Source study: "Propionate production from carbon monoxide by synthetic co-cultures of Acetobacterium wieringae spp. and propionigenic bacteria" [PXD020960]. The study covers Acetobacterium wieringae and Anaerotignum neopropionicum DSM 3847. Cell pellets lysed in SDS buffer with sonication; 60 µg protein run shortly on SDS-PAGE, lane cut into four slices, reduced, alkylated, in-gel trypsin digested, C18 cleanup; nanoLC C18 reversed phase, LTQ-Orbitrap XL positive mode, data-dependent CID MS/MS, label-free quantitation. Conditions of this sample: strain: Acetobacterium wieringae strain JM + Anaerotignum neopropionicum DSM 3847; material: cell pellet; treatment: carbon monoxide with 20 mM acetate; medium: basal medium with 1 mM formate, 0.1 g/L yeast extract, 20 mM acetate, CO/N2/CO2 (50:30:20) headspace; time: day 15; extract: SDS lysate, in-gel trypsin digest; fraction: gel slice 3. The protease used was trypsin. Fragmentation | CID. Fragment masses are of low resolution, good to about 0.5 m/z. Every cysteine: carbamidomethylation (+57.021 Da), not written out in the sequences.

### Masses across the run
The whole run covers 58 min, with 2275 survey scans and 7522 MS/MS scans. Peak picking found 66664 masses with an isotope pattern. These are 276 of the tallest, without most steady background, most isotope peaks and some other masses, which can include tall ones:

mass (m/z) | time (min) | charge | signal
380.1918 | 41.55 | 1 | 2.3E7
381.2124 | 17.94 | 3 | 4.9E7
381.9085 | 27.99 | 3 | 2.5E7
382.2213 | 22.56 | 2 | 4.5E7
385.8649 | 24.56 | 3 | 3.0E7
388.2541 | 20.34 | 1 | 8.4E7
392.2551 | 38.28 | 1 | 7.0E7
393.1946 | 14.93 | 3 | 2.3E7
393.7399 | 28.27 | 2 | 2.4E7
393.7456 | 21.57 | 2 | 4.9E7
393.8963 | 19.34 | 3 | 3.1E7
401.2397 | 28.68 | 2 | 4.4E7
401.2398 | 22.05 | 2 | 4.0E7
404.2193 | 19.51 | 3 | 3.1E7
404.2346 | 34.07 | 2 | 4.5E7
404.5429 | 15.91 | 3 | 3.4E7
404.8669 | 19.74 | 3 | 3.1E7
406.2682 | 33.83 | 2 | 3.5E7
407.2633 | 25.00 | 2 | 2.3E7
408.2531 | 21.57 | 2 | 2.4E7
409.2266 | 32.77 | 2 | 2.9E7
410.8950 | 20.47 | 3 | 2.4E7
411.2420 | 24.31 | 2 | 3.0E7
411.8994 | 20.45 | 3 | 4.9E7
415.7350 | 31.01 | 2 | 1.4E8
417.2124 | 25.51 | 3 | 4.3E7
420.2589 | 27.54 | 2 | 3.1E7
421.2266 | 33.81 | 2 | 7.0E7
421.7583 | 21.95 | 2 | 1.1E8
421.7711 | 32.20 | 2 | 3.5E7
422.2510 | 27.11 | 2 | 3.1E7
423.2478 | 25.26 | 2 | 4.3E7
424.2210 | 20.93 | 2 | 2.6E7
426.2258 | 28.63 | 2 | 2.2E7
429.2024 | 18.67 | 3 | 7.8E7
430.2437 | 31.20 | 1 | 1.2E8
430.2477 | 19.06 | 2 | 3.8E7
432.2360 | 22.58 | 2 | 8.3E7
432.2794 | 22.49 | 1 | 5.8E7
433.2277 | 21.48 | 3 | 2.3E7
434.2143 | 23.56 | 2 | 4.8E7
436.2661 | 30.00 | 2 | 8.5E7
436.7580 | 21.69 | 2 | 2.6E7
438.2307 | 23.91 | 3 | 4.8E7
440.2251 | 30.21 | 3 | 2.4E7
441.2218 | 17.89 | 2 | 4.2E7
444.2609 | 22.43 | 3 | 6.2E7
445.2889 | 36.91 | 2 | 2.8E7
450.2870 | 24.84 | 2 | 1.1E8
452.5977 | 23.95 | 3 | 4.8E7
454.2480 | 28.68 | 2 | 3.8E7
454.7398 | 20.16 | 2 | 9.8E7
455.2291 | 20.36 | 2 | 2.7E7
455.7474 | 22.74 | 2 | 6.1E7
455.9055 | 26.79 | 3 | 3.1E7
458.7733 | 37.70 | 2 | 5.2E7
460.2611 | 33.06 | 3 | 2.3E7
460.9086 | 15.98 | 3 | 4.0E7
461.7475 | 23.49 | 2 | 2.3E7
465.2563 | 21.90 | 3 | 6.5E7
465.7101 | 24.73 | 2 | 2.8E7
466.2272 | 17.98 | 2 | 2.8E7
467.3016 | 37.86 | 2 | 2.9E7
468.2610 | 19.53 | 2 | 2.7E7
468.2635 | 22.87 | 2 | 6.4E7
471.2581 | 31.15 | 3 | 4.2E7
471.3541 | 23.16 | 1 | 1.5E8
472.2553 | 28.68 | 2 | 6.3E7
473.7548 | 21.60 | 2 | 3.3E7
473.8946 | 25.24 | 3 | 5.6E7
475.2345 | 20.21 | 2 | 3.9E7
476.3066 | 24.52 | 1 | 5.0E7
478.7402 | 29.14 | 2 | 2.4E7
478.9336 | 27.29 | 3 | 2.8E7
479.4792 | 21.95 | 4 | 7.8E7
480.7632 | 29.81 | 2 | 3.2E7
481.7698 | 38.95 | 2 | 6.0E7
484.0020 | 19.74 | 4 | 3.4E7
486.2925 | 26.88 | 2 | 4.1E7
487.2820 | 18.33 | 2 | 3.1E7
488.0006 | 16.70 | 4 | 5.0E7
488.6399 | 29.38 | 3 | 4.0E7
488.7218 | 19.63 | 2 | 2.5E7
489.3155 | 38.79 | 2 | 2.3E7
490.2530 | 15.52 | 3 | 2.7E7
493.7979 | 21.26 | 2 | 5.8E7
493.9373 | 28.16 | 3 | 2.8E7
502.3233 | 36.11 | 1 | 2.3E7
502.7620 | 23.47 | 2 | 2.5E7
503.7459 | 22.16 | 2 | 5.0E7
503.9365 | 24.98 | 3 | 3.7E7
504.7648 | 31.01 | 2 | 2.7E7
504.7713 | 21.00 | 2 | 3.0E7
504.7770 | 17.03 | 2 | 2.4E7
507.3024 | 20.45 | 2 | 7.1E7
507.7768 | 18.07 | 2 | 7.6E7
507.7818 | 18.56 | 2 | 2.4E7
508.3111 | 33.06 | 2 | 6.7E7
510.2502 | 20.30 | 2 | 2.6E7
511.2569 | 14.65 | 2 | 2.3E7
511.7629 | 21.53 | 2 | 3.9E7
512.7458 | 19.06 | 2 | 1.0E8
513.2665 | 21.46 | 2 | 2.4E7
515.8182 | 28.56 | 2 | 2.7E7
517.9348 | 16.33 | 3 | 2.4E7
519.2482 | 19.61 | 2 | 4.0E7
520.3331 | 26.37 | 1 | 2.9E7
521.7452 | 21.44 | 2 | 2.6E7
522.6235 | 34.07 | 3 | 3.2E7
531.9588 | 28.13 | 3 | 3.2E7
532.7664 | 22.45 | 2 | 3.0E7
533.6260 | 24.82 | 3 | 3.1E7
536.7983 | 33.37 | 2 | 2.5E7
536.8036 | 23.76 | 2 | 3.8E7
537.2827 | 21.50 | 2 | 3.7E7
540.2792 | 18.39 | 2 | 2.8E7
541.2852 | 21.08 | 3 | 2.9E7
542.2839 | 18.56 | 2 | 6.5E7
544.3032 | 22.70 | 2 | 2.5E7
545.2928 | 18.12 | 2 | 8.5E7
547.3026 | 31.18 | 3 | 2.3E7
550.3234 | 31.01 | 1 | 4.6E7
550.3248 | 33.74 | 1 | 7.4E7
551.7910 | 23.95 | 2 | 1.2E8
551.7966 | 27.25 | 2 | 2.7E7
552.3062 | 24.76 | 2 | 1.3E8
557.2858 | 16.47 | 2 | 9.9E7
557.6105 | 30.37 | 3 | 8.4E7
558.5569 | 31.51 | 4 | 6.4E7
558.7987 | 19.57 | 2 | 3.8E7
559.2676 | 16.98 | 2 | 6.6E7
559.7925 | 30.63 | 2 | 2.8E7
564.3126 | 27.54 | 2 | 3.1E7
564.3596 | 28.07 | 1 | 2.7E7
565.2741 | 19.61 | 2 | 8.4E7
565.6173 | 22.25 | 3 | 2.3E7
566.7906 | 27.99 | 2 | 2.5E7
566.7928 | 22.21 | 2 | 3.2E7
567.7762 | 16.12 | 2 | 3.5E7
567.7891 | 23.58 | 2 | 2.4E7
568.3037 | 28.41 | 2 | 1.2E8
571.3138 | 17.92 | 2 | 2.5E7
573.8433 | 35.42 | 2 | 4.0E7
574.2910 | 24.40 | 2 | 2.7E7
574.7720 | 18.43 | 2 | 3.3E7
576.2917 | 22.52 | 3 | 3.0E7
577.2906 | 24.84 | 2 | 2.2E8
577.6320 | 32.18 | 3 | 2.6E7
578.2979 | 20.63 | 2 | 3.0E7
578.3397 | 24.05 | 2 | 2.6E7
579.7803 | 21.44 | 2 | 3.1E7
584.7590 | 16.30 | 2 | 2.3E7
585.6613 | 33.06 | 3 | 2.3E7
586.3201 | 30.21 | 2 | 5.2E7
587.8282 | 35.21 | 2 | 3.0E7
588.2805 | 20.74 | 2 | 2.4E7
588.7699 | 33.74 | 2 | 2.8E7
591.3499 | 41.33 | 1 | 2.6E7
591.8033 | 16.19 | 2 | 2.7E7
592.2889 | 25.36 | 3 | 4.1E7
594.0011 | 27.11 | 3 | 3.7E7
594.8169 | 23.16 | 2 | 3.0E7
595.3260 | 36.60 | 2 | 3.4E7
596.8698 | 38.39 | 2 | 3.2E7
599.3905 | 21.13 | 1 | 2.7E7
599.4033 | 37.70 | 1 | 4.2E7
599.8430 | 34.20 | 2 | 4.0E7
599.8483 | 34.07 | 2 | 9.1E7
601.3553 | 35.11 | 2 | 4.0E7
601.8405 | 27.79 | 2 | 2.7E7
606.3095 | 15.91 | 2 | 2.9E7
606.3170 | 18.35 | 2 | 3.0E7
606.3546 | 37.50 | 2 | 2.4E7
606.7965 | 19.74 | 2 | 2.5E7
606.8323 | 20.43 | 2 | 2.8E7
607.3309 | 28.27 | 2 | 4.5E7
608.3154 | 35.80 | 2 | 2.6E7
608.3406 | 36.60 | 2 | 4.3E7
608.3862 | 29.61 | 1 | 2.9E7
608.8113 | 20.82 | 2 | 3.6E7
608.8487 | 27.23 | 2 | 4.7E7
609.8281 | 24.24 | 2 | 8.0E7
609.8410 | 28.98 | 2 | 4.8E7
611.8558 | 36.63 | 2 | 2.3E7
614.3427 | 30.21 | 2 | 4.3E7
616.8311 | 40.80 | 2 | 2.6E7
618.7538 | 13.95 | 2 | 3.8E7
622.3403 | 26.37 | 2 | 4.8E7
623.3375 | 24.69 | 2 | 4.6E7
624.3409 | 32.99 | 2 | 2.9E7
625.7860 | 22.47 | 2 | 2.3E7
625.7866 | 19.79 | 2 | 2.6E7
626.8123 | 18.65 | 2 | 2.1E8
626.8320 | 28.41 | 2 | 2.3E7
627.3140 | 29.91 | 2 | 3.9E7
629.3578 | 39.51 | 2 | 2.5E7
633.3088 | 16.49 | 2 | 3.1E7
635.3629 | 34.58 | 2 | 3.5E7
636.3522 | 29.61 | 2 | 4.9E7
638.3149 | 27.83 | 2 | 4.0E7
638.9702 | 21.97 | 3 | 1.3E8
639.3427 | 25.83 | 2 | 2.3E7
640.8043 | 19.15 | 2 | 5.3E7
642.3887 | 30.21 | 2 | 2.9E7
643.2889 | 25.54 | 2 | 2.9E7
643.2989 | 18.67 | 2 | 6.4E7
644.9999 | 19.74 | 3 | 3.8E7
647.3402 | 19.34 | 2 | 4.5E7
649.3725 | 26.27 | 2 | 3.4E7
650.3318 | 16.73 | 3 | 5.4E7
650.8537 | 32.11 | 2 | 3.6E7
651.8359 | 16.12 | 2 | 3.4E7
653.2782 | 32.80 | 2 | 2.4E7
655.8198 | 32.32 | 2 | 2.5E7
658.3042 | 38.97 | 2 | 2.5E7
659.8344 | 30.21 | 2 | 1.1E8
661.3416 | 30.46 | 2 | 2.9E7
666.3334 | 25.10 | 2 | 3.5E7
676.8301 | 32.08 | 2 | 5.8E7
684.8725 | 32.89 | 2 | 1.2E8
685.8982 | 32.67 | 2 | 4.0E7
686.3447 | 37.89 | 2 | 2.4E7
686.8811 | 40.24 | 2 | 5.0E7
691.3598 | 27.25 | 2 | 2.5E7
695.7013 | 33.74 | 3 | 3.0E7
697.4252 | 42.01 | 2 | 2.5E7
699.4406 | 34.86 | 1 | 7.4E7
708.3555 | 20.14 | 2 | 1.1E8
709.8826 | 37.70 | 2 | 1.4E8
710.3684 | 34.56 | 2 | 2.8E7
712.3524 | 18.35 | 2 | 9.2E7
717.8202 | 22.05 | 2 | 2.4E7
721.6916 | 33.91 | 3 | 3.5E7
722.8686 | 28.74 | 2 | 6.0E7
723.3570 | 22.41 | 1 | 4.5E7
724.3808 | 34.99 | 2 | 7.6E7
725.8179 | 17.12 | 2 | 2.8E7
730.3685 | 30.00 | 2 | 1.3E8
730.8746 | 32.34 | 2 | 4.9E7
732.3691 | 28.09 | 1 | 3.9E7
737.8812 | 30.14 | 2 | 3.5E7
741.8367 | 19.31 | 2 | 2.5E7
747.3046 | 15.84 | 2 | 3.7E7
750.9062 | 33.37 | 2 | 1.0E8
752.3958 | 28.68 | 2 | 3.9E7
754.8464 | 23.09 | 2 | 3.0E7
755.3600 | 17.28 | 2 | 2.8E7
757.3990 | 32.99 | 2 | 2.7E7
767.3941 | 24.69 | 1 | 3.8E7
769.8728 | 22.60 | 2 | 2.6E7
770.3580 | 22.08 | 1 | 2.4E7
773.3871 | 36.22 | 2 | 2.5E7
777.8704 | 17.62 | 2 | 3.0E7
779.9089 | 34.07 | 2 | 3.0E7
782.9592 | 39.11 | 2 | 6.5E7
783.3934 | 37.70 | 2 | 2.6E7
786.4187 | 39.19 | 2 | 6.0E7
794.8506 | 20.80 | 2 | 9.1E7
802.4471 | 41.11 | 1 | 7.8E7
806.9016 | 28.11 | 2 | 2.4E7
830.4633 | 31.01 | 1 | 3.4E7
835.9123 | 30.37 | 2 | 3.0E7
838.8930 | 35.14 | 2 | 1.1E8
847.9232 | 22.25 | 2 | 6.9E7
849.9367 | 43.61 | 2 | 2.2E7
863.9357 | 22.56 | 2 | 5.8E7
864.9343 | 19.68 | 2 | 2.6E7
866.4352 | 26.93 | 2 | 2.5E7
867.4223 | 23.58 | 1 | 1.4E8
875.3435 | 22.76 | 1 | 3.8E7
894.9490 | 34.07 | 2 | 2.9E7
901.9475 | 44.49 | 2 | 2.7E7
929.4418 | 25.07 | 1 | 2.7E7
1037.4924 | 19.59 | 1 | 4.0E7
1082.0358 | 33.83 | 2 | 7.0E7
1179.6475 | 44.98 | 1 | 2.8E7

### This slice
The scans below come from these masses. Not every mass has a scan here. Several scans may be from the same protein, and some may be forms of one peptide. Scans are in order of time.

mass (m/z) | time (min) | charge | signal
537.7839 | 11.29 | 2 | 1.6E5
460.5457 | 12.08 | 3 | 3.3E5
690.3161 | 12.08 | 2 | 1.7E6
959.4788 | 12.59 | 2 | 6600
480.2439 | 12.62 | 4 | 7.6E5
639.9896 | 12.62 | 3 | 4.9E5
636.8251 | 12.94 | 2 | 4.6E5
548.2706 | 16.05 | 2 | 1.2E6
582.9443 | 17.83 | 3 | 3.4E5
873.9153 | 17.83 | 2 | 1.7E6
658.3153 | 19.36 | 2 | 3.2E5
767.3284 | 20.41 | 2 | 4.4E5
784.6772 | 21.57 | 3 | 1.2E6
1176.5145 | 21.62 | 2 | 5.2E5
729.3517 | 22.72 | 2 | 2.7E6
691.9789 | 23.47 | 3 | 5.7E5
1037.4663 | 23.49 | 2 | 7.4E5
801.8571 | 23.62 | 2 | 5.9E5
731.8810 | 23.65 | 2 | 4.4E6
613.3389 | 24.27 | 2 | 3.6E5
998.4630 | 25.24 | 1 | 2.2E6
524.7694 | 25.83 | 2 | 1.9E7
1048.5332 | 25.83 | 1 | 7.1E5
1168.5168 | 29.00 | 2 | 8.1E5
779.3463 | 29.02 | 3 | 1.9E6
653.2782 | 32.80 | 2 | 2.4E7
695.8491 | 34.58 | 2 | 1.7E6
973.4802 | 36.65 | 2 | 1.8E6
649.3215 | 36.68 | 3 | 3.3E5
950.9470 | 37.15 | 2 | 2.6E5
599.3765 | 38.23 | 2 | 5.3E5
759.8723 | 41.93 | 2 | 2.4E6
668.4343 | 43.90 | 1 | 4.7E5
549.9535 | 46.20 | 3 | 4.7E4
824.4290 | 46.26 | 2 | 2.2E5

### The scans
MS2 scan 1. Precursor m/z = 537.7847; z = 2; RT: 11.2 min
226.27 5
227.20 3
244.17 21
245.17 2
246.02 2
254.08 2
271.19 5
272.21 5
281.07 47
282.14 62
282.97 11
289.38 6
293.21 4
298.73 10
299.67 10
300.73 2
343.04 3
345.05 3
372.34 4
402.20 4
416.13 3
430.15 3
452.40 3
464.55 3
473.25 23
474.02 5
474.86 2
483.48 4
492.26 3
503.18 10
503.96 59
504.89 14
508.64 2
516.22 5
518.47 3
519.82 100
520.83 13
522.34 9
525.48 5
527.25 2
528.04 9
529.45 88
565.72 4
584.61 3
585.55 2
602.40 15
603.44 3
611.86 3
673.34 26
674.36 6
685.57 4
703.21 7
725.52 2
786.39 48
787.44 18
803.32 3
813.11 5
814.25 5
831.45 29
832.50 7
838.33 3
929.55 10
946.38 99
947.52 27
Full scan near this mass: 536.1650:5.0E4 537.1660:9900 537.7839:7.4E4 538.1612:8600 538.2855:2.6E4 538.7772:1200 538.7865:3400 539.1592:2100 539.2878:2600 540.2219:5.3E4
Labelled peaks:
244.17	y2+
271.19	b2-H2O+
372.34	y4+
402.20	b3+
473.25	b4+ or y5+
602.40	y6+ or b5+
673.34	y7+
674.36	y7+ isotope
703.21	b6+
786.39	y8+
787.44	y8+ isotope
831.45	b8+
832.50	b8+ isotope
929.55	y9-NH3+
946.38	y9+
947.52	y9+ isotope
Proposed sequence: KCLAETGAPK
Est. probability: 99%

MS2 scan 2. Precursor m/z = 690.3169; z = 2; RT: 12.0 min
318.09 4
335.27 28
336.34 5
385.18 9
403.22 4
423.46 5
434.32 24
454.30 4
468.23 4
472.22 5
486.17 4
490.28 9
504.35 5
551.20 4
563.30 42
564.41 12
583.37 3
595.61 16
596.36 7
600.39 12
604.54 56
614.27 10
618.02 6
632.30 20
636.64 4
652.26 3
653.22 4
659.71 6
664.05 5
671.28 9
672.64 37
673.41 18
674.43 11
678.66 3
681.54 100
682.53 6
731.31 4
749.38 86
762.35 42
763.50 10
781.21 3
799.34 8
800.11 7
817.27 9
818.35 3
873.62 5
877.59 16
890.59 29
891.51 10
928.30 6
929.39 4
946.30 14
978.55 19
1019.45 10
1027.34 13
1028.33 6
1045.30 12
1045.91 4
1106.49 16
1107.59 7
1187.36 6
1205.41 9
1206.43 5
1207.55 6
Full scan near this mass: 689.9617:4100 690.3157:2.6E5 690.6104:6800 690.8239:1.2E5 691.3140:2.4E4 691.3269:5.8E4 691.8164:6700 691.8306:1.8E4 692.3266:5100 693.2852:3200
Labelled peaks:
318.09	y2-NH3+
335.27	y2+
434.32	y3+
472.22	b5-H2O+
490.28	b5+
563.30	y4+
564.41	y4+ isotope
600.39	b6-H2O+
604.54	y10++
671.28	b7-H2O+
681.54	precursor-H2O++
762.35	y6+
763.50	y6+ isotope
799.34	b8-H2O+
817.27	b8+
818.35	b8+ isotope
890.59	y7+
891.51	y7+ isotope
928.30	b9-H2O+
946.30	b9+
1019.45	y8+
1027.34	b10-H2O+
1045.30	b10+
1106.49	y9+
1107.59	y9+ isotope
1187.36	b11-H2O+
1205.41	b11+
1206.43	b11+ isotope
1207.55	y10+
Proposed sequence: TATSEQAQEVCR
Est. probability: 99%

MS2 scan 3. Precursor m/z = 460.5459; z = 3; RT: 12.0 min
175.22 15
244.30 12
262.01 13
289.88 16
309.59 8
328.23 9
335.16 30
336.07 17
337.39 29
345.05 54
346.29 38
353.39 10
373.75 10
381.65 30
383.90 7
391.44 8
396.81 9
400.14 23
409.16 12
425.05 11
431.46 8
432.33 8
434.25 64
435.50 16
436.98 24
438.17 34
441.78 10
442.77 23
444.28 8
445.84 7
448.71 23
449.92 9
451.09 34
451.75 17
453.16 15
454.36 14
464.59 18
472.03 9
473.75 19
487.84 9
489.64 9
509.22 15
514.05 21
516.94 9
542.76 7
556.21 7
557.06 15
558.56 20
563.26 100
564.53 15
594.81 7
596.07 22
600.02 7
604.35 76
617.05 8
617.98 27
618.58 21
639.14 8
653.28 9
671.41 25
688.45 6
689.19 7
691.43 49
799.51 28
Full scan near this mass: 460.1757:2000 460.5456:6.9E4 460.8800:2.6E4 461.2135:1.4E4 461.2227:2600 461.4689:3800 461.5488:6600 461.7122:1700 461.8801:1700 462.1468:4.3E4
Same neutral mass as scan 2, in a different charge state and at about the same time. Shared peaks include scan 2's y2+, y3+, y4+ and y10++.
Labelled peaks:
175.22	y1+
309.59	b6++
335.16	y2+
345.05	b7++
381.65	y6++
409.16	b8++
434.25	y3+
445.84	y7++
473.75	b9++
563.26	y4+
604.35	y10++
689.19	b7+
691.43	y5+
Proposed sequence: TATSEQAQEVCR
Est. probability: 99%

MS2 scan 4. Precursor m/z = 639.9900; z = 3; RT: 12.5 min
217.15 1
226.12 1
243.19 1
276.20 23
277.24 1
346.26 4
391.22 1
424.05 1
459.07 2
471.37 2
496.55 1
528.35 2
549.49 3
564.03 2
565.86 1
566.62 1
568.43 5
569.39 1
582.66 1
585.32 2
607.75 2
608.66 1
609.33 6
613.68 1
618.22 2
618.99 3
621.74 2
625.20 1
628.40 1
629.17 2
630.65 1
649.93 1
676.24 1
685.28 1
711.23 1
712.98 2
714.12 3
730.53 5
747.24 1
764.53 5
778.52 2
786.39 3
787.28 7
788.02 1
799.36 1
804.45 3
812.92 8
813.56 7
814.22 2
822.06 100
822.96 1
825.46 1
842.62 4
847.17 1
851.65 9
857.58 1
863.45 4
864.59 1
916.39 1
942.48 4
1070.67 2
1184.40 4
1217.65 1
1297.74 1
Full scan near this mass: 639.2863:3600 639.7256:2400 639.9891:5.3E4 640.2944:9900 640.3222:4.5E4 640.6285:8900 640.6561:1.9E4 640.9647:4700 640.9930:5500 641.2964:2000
Labelled peaks:
276.20	y2+
346.26	b3+
549.49	y5+
609.33	y11++
730.53	y13++
787.28	y14++
812.92	b15-H2O++
822.06	b15++
842.62	y15-H2O++
851.65	y15++
863.45	y8+
864.59	y8+ isotope
Proposed sequence: SEEINKPEKVNTSADTR
Est. probability: 99%

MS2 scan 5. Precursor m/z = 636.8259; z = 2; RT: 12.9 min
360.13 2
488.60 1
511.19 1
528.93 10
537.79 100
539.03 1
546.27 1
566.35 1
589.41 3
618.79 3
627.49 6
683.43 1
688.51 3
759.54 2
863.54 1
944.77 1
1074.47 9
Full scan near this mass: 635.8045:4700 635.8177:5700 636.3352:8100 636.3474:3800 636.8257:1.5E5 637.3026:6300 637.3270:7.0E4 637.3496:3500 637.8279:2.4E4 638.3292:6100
Labelled peaks:
528.93	y10-H2O++
537.79	y10++
546.27	y5+
1074.47	y10+
Proposed sequence: VVPNTTDAAQEK
Est. probability: 85%

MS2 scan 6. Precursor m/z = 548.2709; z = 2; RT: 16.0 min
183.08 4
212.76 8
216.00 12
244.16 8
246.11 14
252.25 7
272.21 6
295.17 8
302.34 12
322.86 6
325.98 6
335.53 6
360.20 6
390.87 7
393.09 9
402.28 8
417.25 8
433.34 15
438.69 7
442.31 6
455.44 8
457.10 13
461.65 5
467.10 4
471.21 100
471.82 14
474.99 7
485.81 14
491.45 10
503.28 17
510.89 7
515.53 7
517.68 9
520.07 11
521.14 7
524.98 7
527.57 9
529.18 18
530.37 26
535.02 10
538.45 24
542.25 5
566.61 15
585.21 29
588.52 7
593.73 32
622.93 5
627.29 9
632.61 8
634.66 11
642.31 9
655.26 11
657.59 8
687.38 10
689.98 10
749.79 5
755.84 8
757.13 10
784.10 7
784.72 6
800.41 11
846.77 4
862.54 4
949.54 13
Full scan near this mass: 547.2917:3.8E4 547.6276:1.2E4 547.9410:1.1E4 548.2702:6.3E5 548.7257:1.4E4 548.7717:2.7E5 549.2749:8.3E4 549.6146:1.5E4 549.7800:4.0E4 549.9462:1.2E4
Labelled peaks: no assignments
Proposed sequence: not identified

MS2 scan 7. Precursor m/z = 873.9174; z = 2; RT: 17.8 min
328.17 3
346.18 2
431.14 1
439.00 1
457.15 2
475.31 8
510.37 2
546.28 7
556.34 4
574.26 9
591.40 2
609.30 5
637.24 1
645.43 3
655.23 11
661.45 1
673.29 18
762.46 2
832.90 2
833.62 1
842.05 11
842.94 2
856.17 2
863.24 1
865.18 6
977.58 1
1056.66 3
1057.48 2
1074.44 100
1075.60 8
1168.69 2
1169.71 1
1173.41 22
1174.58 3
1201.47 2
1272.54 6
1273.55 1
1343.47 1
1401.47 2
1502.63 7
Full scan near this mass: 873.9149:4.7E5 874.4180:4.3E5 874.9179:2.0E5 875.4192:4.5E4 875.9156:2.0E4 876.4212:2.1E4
Labelled peaks:
328.17	b3-H2O+
556.34	b5-H2O+
574.26	b5+
645.43	a6+
655.23	b6-H2O+
673.29	b6+
762.46	y7+
1056.66	y10-H2O+
1074.44	y10+
1075.60	y10+ isotope
1173.41	y11+
1174.58	y11+ isotope
1201.47	b11+
1401.47	y13+
1502.63	y14+
Proposed sequence: PM(ox)TEVVPNTTDAAQEK
Est. probability: 99%

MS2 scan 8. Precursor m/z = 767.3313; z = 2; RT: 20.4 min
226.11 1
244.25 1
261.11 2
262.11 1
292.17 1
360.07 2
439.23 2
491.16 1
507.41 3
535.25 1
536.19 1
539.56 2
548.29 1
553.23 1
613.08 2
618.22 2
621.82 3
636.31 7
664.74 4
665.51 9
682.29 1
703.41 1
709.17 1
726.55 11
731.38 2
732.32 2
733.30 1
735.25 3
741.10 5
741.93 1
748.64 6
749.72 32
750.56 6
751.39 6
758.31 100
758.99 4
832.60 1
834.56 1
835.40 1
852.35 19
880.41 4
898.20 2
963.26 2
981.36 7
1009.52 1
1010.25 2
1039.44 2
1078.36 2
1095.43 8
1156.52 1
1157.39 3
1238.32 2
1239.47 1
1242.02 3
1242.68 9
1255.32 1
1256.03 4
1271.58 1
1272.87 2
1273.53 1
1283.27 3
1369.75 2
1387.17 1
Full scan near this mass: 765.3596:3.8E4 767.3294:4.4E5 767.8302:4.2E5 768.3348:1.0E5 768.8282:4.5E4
Labelled peaks:
261.11	y2+
439.23	b3+
507.41	y4+
621.82	y10++
636.31	y5+
751.39	y6+
758.31	precursor-H2O++
852.35	y7+
880.41	b7-H2O+
963.26	y8-H2O+
981.36	y8+
1010.25	b8-NH3+
1095.43	y9+
1157.39	b9-NH3+
1242.68	y10+
1273.53	b10+
Proposed sequence: QYFNETDEM(ox)VNK
Est. probability: 99%

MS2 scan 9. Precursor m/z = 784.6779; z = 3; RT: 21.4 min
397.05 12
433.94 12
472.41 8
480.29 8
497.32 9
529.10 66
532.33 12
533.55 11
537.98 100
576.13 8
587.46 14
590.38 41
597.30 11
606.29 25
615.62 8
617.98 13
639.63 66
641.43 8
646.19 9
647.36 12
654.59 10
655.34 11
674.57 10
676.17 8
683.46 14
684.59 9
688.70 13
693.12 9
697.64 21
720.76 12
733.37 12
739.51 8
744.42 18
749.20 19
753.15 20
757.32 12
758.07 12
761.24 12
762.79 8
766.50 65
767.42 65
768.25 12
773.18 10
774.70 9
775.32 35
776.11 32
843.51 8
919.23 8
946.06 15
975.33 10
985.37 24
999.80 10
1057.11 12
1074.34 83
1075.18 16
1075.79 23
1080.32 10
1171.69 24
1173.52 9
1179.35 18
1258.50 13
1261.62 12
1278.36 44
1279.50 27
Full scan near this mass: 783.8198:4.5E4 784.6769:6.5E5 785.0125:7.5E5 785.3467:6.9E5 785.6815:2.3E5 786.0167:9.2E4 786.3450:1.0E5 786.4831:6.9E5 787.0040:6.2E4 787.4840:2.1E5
Compared with scan 7, the neutral mass is about 605.19 Da heavier. Shared peaks include that scan's y10+ and y11+. Moved by the same mass: that scan's b5+ to 1179.35 (b10+ here), b6+ to 1278.36 (b11+ here).
Labelled peaks:
433.94	b3+
537.98	y10++
587.46	y11++
590.38	b10++
606.29	b5+
639.63	b11++
1074.34	y10+
1075.18	y10+ isotope
1080.32	b9+
1173.52	y11+
1179.35	b10+
1278.36	b11+
1279.50	b11+ isotope
Proposed sequence: ICCGDPM(ox)TEVVPNTTDAAQEK
Est. probability: 90%

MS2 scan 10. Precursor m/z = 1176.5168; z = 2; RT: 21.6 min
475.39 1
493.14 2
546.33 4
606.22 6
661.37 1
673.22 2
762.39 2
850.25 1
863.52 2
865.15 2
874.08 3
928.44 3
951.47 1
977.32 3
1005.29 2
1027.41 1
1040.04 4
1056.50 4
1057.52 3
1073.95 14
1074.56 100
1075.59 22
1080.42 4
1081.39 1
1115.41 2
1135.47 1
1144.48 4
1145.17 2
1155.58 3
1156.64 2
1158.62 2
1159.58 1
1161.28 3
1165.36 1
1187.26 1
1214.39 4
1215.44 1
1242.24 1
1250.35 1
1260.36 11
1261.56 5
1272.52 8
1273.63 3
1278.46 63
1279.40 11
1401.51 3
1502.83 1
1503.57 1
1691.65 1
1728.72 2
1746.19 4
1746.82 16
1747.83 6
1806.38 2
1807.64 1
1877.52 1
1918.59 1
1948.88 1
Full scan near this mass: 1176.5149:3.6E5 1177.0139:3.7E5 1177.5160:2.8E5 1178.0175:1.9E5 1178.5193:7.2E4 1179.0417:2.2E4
The same neutral mass as scan 9, in a different charge state and at about the same time. Shared peaks include scan 9's b5+, b9+, b11+ and y10+.
Labelled peaks:
546.33	y5+
606.22	b5+
762.39	y7+
850.25	b7+
874.08	y16++
977.32	y9+
1040.04	y19++
1056.50	y10-H2O+
1074.56	y10+
1075.59	y10+ isotope
1080.42	b9+
1081.39	b9+ isotope
1155.58	y11-H2O+
1260.36	b11-H2O+
1261.56	b11-H2O+ isotope
1272.52	y12+
1273.63	y12+ isotope
1278.46	b11+
1279.40	b11+ isotope
1746.82	y16+
1747.83	y16+ isotope
Proposed sequence: ICCGDPM(ox)TEVVPNTTDAAQEK
Est. probability: 99%

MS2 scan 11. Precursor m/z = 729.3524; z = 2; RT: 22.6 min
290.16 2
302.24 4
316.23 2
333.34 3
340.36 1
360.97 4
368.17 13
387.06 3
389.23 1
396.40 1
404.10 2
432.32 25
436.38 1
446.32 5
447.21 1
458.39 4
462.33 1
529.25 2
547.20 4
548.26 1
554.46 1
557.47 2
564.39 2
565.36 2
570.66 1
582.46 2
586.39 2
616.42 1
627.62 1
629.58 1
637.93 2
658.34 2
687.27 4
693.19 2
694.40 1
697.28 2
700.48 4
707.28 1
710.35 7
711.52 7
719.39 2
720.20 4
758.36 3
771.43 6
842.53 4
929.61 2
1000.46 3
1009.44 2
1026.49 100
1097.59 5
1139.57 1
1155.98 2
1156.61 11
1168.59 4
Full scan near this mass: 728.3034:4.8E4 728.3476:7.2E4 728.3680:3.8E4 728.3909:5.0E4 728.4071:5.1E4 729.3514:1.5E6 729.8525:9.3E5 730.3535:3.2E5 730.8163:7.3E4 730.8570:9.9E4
Labelled peaks:
302.24	b3+
432.32	y4+
1009.44	y9+
1026.49	b9+
1097.59	b10+
1156.61	y10+
Proposed sequence: TSLFDFDISADAR
Est. probability: 55%

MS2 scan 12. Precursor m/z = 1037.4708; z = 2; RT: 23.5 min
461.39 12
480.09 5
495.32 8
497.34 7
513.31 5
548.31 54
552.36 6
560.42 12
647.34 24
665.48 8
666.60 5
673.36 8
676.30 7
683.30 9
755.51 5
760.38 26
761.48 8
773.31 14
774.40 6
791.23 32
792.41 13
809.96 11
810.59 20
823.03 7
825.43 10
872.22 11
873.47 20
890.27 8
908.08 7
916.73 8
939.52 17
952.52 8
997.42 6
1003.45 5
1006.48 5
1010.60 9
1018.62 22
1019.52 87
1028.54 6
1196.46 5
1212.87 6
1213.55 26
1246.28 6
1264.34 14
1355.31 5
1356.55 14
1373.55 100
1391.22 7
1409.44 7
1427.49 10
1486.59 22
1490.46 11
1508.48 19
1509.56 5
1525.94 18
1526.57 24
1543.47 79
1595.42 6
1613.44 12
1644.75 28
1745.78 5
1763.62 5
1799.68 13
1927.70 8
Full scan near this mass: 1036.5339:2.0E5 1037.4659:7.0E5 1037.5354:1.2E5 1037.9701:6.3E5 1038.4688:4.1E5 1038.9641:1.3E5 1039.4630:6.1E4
Labelled peaks:
461.39	y4+
513.31	b6-H2O+
548.31	y5+
560.42	a7+
647.34	y6+
673.36	a8+
683.30	b8-H2O+
810.59	y7+
823.03	y14++
873.47	y15++
908.08	y16-H2O++
939.52	y8+
952.52	y17++
1003.45	b10-H2O+
1028.54	precursor-H2O++
1196.46	y10-NH3+
1213.55	y10+
1264.34	b12+
1356.55	y11-NH3+
1373.55	y11+
1409.44	b13-H2O+
1427.49	b13+
1486.59	y12+
1508.48	b14-H2O+
1526.57	b14+
1543.47	y13+
1644.75	y14+
1745.78	y15+
1799.68	b17+
1927.70	b18+
Proposed sequence: IGASTTGLCCNEYVSGEQK
Est. probability: 99%

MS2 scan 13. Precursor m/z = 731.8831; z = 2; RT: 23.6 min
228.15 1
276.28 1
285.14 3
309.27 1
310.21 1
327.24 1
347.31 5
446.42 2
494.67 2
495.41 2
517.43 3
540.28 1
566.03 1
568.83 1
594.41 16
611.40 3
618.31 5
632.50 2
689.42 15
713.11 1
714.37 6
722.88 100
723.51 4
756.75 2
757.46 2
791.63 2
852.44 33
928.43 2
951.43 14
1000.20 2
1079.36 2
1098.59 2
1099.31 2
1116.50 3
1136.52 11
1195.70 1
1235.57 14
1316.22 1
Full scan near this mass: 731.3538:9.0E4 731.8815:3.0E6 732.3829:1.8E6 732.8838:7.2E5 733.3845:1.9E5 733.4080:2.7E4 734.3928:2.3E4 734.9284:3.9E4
Labelled peaks:
228.15	b2+
276.28	y2+
327.24	b3+
347.31	y3+
495.41	b5-NH3+
517.43	y5+
594.41	b6-NH3+
611.40	b6+
618.31	y12++
632.50	y6+
689.42	y7+
722.88	precursor-H2O++
757.46	b7-NH3+
852.44	y8+
928.43	b9-H2O+
951.43	y9+
1098.59	b11-H2O+
1116.50	b11+
1136.52	y11+
1235.57	y12+
Proposed sequence: QVVGQVYGDAVAEK
Est. probability: 99%

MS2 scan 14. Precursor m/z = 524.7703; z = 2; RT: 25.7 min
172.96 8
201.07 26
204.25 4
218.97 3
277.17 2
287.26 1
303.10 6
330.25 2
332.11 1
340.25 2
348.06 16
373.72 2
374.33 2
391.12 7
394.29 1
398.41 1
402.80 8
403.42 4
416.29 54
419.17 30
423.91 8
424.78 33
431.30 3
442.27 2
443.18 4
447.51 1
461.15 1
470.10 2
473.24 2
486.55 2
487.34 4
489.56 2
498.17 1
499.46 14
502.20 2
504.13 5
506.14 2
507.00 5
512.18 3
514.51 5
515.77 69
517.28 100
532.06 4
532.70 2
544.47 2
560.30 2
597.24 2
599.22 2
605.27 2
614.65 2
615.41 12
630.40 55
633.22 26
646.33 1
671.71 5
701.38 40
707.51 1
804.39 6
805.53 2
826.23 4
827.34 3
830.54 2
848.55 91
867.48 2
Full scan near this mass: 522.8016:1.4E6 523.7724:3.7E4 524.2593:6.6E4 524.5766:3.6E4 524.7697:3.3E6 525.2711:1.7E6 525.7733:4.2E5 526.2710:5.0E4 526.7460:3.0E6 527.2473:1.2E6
Labelled peaks:
172.96	a2+
201.07	b2+
330.25	b3-H2O+
348.06	b3+
391.12	a4+
416.29	y4+
419.17	b4+
424.78	y8++
515.77	precursor-H2O++
517.28	y5+
615.41	b6-H2O+
630.40	y6+
633.22	b6+
701.38	y7+
830.54	y8-H2O+
848.55	y8+
Proposed sequence: AEFALTPGDK
Est. probability: 99%

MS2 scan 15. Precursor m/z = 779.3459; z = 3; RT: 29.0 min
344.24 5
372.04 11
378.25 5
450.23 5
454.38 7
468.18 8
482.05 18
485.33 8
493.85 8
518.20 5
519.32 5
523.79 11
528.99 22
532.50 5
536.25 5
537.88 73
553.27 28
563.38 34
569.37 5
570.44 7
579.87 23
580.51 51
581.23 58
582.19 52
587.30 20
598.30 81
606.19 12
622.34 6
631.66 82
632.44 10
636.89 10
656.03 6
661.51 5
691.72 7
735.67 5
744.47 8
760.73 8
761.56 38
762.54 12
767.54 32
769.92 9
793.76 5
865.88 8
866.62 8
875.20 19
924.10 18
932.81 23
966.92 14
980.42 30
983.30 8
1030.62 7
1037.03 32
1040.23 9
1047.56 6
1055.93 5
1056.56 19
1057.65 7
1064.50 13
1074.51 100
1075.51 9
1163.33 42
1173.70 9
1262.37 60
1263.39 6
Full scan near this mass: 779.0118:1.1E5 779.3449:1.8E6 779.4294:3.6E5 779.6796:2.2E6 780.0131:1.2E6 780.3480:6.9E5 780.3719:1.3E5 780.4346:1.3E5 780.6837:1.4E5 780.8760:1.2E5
Against scan 9, this peptide measures about 16.00 Da lighter. Shared peaks include scan 9's b5+, y10+, y10++, y11+ and y11++. Moved by the same mass, divided by the ion's charge: that scan's b9+ to 1064.50, b10+ to 1163.33, b11+ to 1262.37, b11++ to 631.66.
Labelled peaks:
537.88	y10++
587.30	y11++
606.19	b5+
631.66	b11++
636.89	y12++
865.88	y16++
966.92	b18++
1064.50	b9+
1074.51	y10+
1075.51	y10+ isotope
1163.33	b10+
1173.70	y11+
1262.37	b11+
1263.39	b11+ isotope
Proposed sequence: ICCGDPMTEVVPNTTDAAQEK
Est. probability: 90%

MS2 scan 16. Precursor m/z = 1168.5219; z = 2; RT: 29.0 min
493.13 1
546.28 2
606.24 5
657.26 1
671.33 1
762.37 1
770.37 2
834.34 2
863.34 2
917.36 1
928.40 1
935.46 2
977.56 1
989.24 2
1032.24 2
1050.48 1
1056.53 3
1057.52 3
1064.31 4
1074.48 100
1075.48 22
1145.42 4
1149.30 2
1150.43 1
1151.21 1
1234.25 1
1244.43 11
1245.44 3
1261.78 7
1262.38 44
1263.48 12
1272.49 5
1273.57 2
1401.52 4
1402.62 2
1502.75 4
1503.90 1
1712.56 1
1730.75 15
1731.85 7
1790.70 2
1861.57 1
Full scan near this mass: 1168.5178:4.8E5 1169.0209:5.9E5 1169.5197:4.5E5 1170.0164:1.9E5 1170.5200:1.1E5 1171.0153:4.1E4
Same neutral mass as scan 15, in a different charge state and at about the same time. Shared peaks include that scan's b5+, b9+, b11+ and y10+.
Labelled peaks:
546.28	y5+
606.24	b5+
762.37	y7+
834.34	b7+
863.34	y8+
935.46	b8+
1032.24	y19++
1056.53	y10-H2O+
1064.31	b9+
1074.48	y10+
1075.48	y10+ isotope
1145.42	b10-H2O+
1244.43	b11-H2O+
1245.44	b11-H2O+ isotope
1262.38	b11+
1263.48	b11+ isotope
1272.49	y12+
1273.57	y12+ isotope
1401.52	y13+
1402.62	y13+ isotope
1502.75	y14+
1503.90	y14+ isotope
1730.75	y16+
1731.85	y16+ isotope
1790.70	b16+
Proposed sequence: ICCGDPMTEVVPNTTDAAQEK
Est. probability: 99%

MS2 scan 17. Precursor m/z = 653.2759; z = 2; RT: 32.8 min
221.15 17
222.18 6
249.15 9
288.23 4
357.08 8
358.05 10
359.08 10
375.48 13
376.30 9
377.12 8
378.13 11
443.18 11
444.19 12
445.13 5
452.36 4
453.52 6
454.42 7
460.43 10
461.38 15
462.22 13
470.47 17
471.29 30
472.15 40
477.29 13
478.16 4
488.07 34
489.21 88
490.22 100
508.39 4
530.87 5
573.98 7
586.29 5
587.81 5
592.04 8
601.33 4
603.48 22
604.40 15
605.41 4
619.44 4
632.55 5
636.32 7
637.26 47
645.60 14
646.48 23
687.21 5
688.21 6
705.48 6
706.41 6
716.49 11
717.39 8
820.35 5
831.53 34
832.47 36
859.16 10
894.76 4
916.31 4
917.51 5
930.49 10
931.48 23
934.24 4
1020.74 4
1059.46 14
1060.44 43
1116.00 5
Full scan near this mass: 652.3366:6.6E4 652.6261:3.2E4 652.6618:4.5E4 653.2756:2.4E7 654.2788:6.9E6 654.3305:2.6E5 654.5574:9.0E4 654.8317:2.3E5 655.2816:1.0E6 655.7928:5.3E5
Labelled peaks: no assignments
Proposed sequence: no confident match

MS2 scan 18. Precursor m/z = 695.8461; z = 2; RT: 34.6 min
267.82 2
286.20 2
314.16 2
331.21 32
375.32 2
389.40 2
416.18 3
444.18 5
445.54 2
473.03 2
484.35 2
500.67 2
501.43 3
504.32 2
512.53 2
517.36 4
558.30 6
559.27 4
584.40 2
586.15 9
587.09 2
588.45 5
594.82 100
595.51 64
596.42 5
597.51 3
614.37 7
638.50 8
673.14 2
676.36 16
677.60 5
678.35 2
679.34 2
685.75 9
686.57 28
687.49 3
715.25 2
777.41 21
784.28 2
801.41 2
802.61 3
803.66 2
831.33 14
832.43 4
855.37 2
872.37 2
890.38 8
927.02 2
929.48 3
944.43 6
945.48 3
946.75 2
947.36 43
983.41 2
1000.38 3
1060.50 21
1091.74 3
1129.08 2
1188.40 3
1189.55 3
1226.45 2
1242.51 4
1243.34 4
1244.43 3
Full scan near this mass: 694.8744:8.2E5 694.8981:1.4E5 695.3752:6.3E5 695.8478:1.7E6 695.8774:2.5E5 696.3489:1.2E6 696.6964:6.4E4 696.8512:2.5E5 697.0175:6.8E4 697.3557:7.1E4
Labelled peaks:
331.21	b3+
416.18	a4+
444.18	b4+
504.32	y4+
614.37	b6+
676.36	y6+
686.57	precursor-H2O++
715.25	b7+
777.41	y7+
872.37	y8-H2O+
890.38	y8+
929.48	y9-H2O+
947.36	y9+
1060.50	y10+
Proposed sequence: CGLLGLTGDEVEK
Est. probability: 99%

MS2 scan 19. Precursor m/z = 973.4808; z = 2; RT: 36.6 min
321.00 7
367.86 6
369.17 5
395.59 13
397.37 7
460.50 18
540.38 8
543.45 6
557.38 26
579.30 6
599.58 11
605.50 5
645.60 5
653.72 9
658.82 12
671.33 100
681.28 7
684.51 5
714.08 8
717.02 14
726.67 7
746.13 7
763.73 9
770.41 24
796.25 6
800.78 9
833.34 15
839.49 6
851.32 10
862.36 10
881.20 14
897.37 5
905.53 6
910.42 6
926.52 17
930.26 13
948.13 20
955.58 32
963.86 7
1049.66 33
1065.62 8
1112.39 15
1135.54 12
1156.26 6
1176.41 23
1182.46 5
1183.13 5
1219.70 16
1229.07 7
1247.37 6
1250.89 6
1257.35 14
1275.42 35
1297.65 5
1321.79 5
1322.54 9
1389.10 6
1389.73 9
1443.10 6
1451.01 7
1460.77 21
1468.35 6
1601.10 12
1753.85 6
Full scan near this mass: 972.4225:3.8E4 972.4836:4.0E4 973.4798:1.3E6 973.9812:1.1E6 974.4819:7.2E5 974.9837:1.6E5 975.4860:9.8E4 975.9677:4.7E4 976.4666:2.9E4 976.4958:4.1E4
Labelled peaks:
369.17	b4-H2O+
460.50	y4+
540.38	y5-NH3+
557.38	y5+
671.33	y6+
770.41	y7+
833.34	b8-H2O+
851.32	b8+
930.26	y17++
1176.41	b11+
1182.46	y11+
1275.42	b12+
1297.65	y12+
1389.73	b13+
1460.77	y13+
1753.85	b17-H2O+
Proposed sequence: SIDAVYDSDPLVNPDAVR
Est. probability: 99%

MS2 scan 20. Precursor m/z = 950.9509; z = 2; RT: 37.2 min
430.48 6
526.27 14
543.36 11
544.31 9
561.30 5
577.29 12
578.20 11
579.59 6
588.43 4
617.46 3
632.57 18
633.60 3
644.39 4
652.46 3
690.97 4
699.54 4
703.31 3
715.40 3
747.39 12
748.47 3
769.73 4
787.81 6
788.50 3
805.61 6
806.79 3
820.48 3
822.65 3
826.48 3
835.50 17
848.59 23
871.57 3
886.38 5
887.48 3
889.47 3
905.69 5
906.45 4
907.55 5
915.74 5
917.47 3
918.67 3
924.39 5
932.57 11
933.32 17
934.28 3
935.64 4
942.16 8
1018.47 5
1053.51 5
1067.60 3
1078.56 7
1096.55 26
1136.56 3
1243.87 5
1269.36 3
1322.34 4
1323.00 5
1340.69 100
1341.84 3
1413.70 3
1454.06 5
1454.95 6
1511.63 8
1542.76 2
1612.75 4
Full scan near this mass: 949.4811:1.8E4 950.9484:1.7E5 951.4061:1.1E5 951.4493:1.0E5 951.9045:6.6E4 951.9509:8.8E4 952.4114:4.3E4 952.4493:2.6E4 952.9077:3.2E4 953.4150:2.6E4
Labelled peaks:
430.48	y4+
543.36	b6-H2O+
561.30	b6+
632.57	y6+
633.60	y6+ isotope
747.39	y7+
748.47	y7+ isotope
788.50	b8-NH3+
805.61	b8+
806.79	b8+ isotope
835.50	y16++
848.59	y8+
915.74	y17++
932.57	y9-NH3+
942.16	precursor-H2O++
1053.51	b10+
1096.55	y10+
1136.56	b11-H2O+
1243.87	y11+
1340.69	y12+
1341.84	y12+ isotope
1454.95	y13+
1542.76	b15+
Proposed sequence: ACGTGNPFFTTDTTAALR
Est. probability: 99%

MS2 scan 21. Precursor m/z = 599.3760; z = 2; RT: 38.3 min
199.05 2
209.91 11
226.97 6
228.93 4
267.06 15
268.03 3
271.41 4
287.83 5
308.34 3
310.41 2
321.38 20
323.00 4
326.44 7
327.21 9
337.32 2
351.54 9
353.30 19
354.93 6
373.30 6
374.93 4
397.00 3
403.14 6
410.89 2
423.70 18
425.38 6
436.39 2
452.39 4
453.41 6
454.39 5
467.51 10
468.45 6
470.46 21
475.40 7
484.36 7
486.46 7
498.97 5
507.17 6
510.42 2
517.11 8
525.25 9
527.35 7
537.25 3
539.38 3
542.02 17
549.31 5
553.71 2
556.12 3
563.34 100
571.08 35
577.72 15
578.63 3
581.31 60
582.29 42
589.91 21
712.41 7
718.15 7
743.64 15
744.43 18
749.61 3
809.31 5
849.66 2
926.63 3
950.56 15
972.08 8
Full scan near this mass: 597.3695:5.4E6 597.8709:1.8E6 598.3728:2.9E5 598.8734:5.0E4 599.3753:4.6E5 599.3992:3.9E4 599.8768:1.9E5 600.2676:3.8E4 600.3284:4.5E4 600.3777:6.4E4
Labelled peaks: no assignments
Proposed sequence: no reliable match

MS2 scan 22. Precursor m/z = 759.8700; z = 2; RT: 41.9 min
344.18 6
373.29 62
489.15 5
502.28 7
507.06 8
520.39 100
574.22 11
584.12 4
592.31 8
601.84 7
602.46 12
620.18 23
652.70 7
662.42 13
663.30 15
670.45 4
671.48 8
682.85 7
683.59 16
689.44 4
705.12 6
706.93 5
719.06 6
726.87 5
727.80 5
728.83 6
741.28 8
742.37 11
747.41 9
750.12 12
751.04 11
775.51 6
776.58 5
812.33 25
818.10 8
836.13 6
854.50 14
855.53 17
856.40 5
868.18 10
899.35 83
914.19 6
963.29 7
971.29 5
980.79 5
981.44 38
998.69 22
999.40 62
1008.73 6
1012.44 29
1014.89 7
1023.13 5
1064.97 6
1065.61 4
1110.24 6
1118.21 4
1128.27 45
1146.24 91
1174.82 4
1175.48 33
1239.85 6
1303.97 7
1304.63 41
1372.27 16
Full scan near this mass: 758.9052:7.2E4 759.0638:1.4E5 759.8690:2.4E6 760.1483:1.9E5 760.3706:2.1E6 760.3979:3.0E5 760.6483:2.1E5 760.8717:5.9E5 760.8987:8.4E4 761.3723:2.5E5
Labelled peaks:
344.18	b3+
373.29	y3+
489.15	b4-H2O+
502.28	y4-H2O+
520.39	y4+
592.31	a5+
602.46	b5-H2O+
620.18	b5+
689.44	b6-H2O+
812.33	y6+
899.35	y7+
981.44	b8-H2O+
999.40	b8+
1012.44	y8+
1146.24	b9+
1175.48	y9+
1304.63	y10+
Proposed sequence: TLEYLSEYFPEK
Est. probability: 99%

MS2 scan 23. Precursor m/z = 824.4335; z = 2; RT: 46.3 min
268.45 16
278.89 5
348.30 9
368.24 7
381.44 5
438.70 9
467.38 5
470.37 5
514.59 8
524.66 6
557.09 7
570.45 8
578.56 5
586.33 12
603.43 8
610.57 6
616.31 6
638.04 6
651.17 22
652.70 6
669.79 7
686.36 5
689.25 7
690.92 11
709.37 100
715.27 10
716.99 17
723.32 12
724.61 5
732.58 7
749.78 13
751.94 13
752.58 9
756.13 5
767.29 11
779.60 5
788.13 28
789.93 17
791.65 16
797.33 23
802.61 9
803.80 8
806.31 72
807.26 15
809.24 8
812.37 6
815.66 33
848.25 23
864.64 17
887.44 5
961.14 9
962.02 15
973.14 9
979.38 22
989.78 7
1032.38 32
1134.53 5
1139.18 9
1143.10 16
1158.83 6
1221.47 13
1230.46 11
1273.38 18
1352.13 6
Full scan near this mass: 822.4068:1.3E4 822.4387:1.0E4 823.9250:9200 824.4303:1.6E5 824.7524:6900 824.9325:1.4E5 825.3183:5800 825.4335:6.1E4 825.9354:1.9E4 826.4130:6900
Labelled peaks:
616.31	y5+
651.17	b6-H2O+
709.37	y12++
815.66	precursor-H2O++
979.38	y8+
1032.38	b9+
1221.47	y10+
1273.38	b11+
Proposed sequence: ETPVELDFTQIDKI
Est. probability: 99%

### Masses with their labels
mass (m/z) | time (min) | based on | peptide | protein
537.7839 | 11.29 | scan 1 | KCLAETGAPK | Desulfoferrodoxin (A0ABY6HCI9)
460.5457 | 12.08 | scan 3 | TATSEQAQEVCR | tpiA
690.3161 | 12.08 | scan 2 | TATSEQAQEVCR | tpiA
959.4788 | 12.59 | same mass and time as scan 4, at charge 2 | SEEINKPEKVNTSADTR | nusG
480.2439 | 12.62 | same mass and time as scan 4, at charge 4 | SEEINKPEKVNTSADTR | nusG
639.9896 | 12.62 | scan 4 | SEEINKPEKVNTSADTR | nusG
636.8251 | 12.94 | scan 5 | VVPNTTDAAQEK | Desulfoferrodoxin (A0ABY6HCI9)
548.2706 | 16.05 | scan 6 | unknown | -
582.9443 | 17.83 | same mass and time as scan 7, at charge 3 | PM(ox)TEVVPNTTDAAQEK | Desulfoferrodoxin (A0ABY6HCI9)
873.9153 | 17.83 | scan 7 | PM(ox)TEVVPNTTDAAQEK | Desulfoferrodoxin (A0ABY6HCI9)
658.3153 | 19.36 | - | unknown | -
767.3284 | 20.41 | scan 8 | QYFNETDEM(ox)VNK | tpiA
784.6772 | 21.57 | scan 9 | ICCGDPM(ox)TEVVPNTTDAAQEK | Desulfoferrodoxin (A0ABY6HCI9)
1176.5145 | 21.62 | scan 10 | ICCGDPM(ox)TEVVPNTTDAAQEK | Desulfoferrodoxin (A0ABY6HCI9)
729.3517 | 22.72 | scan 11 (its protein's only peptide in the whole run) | TSLFDFDISADAR (uncertain) | FAD-dependent oxidoreductase (A0ABY6HLH2), if the peptide is right (rests on one peptide)
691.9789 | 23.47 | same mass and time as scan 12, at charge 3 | IGASTTGLCCNEYVSGEQK | Pyrroline-5-carboxylate reductase (A0A136WIF5)
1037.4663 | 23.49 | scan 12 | IGASTTGLCCNEYVSGEQK | Pyrroline-5-carboxylate reductase (A0A136WIF5)
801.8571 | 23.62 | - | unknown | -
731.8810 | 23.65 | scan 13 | QVVGQVYGDAVAEK | tpiA
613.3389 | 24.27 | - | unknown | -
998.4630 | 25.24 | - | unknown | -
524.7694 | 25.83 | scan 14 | AEFALTPGDK | Desulfoferrodoxin (A0ABY6HCI9)
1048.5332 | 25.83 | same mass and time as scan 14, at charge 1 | AEFALTPGDK | Desulfoferrodoxin (A0ABY6HCI9)
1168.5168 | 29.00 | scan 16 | ICCGDPMTEVVPNTTDAAQEK | Desulfoferrodoxin (A0ABY6HCI9)
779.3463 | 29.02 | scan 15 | ICCGDPMTEVVPNTTDAAQEK | Desulfoferrodoxin (A0ABY6HCI9)
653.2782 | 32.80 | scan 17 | unknown | -
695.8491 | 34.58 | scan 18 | CGLLGLTGDEVEK | tpiA
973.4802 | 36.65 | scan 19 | SIDAVYDSDPLVNPDAVR | pyrH
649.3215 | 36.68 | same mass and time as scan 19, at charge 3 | SIDAVYDSDPLVNPDAVR | pyrH
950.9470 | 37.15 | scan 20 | ACGTGNPFFTTDTTAALR | pyrH
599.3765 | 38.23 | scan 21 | unknown | -
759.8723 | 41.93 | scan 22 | TLEYLSEYFPEK | Pyrroline-5-carboxylate reductase (A0A136WIF5)
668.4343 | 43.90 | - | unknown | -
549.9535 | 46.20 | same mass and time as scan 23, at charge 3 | ETPVELDFTQIDKI | nusG
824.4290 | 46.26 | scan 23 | ETPVELDFTQIDKI | nusG

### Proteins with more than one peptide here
- Scans 1, 5, 7, 9, 10, 14, 15 and 16: 5 peptides of Desulfoferrodoxin (LNN31_12815, A0ABY6HCI9, Acetobacterium wieringae). These scans cover residues 28-48 and 91-110 of its 128 residues.
- Scans 2, 3, 8, 13 and 18: 4 peptides of Triosephosphate isomerase (tpiA, A0A136WDD2, Anaerotignum neopropionicum). These scans cover residues 99-110, 148-160, 176-187 and 191-204 of its 249 residues.
- Scans 4 and 23: 2 peptides of Transcription termination/antitermination protein NusG (nusG, A0A136WBP7, Anaerotignum neopropionicum). These scans cover residues 2-18 and 171-184 of its 184 residues.
- Scans 12 and 22: 2 peptides of Pyrroline-5-carboxylate reductase (proC_2, A0A136WIF5, Anaerotignum neopropionicum). These scans cover residues 101-112 and 126-144 of its 270 residues.
- Scans 19 and 20: 2 peptides of Uridylate kinase (pyrH, A0A5D0WSN3, Acetobacterium wieringae). These scans cover residues 135-152 and 166-183 of its 242 residues.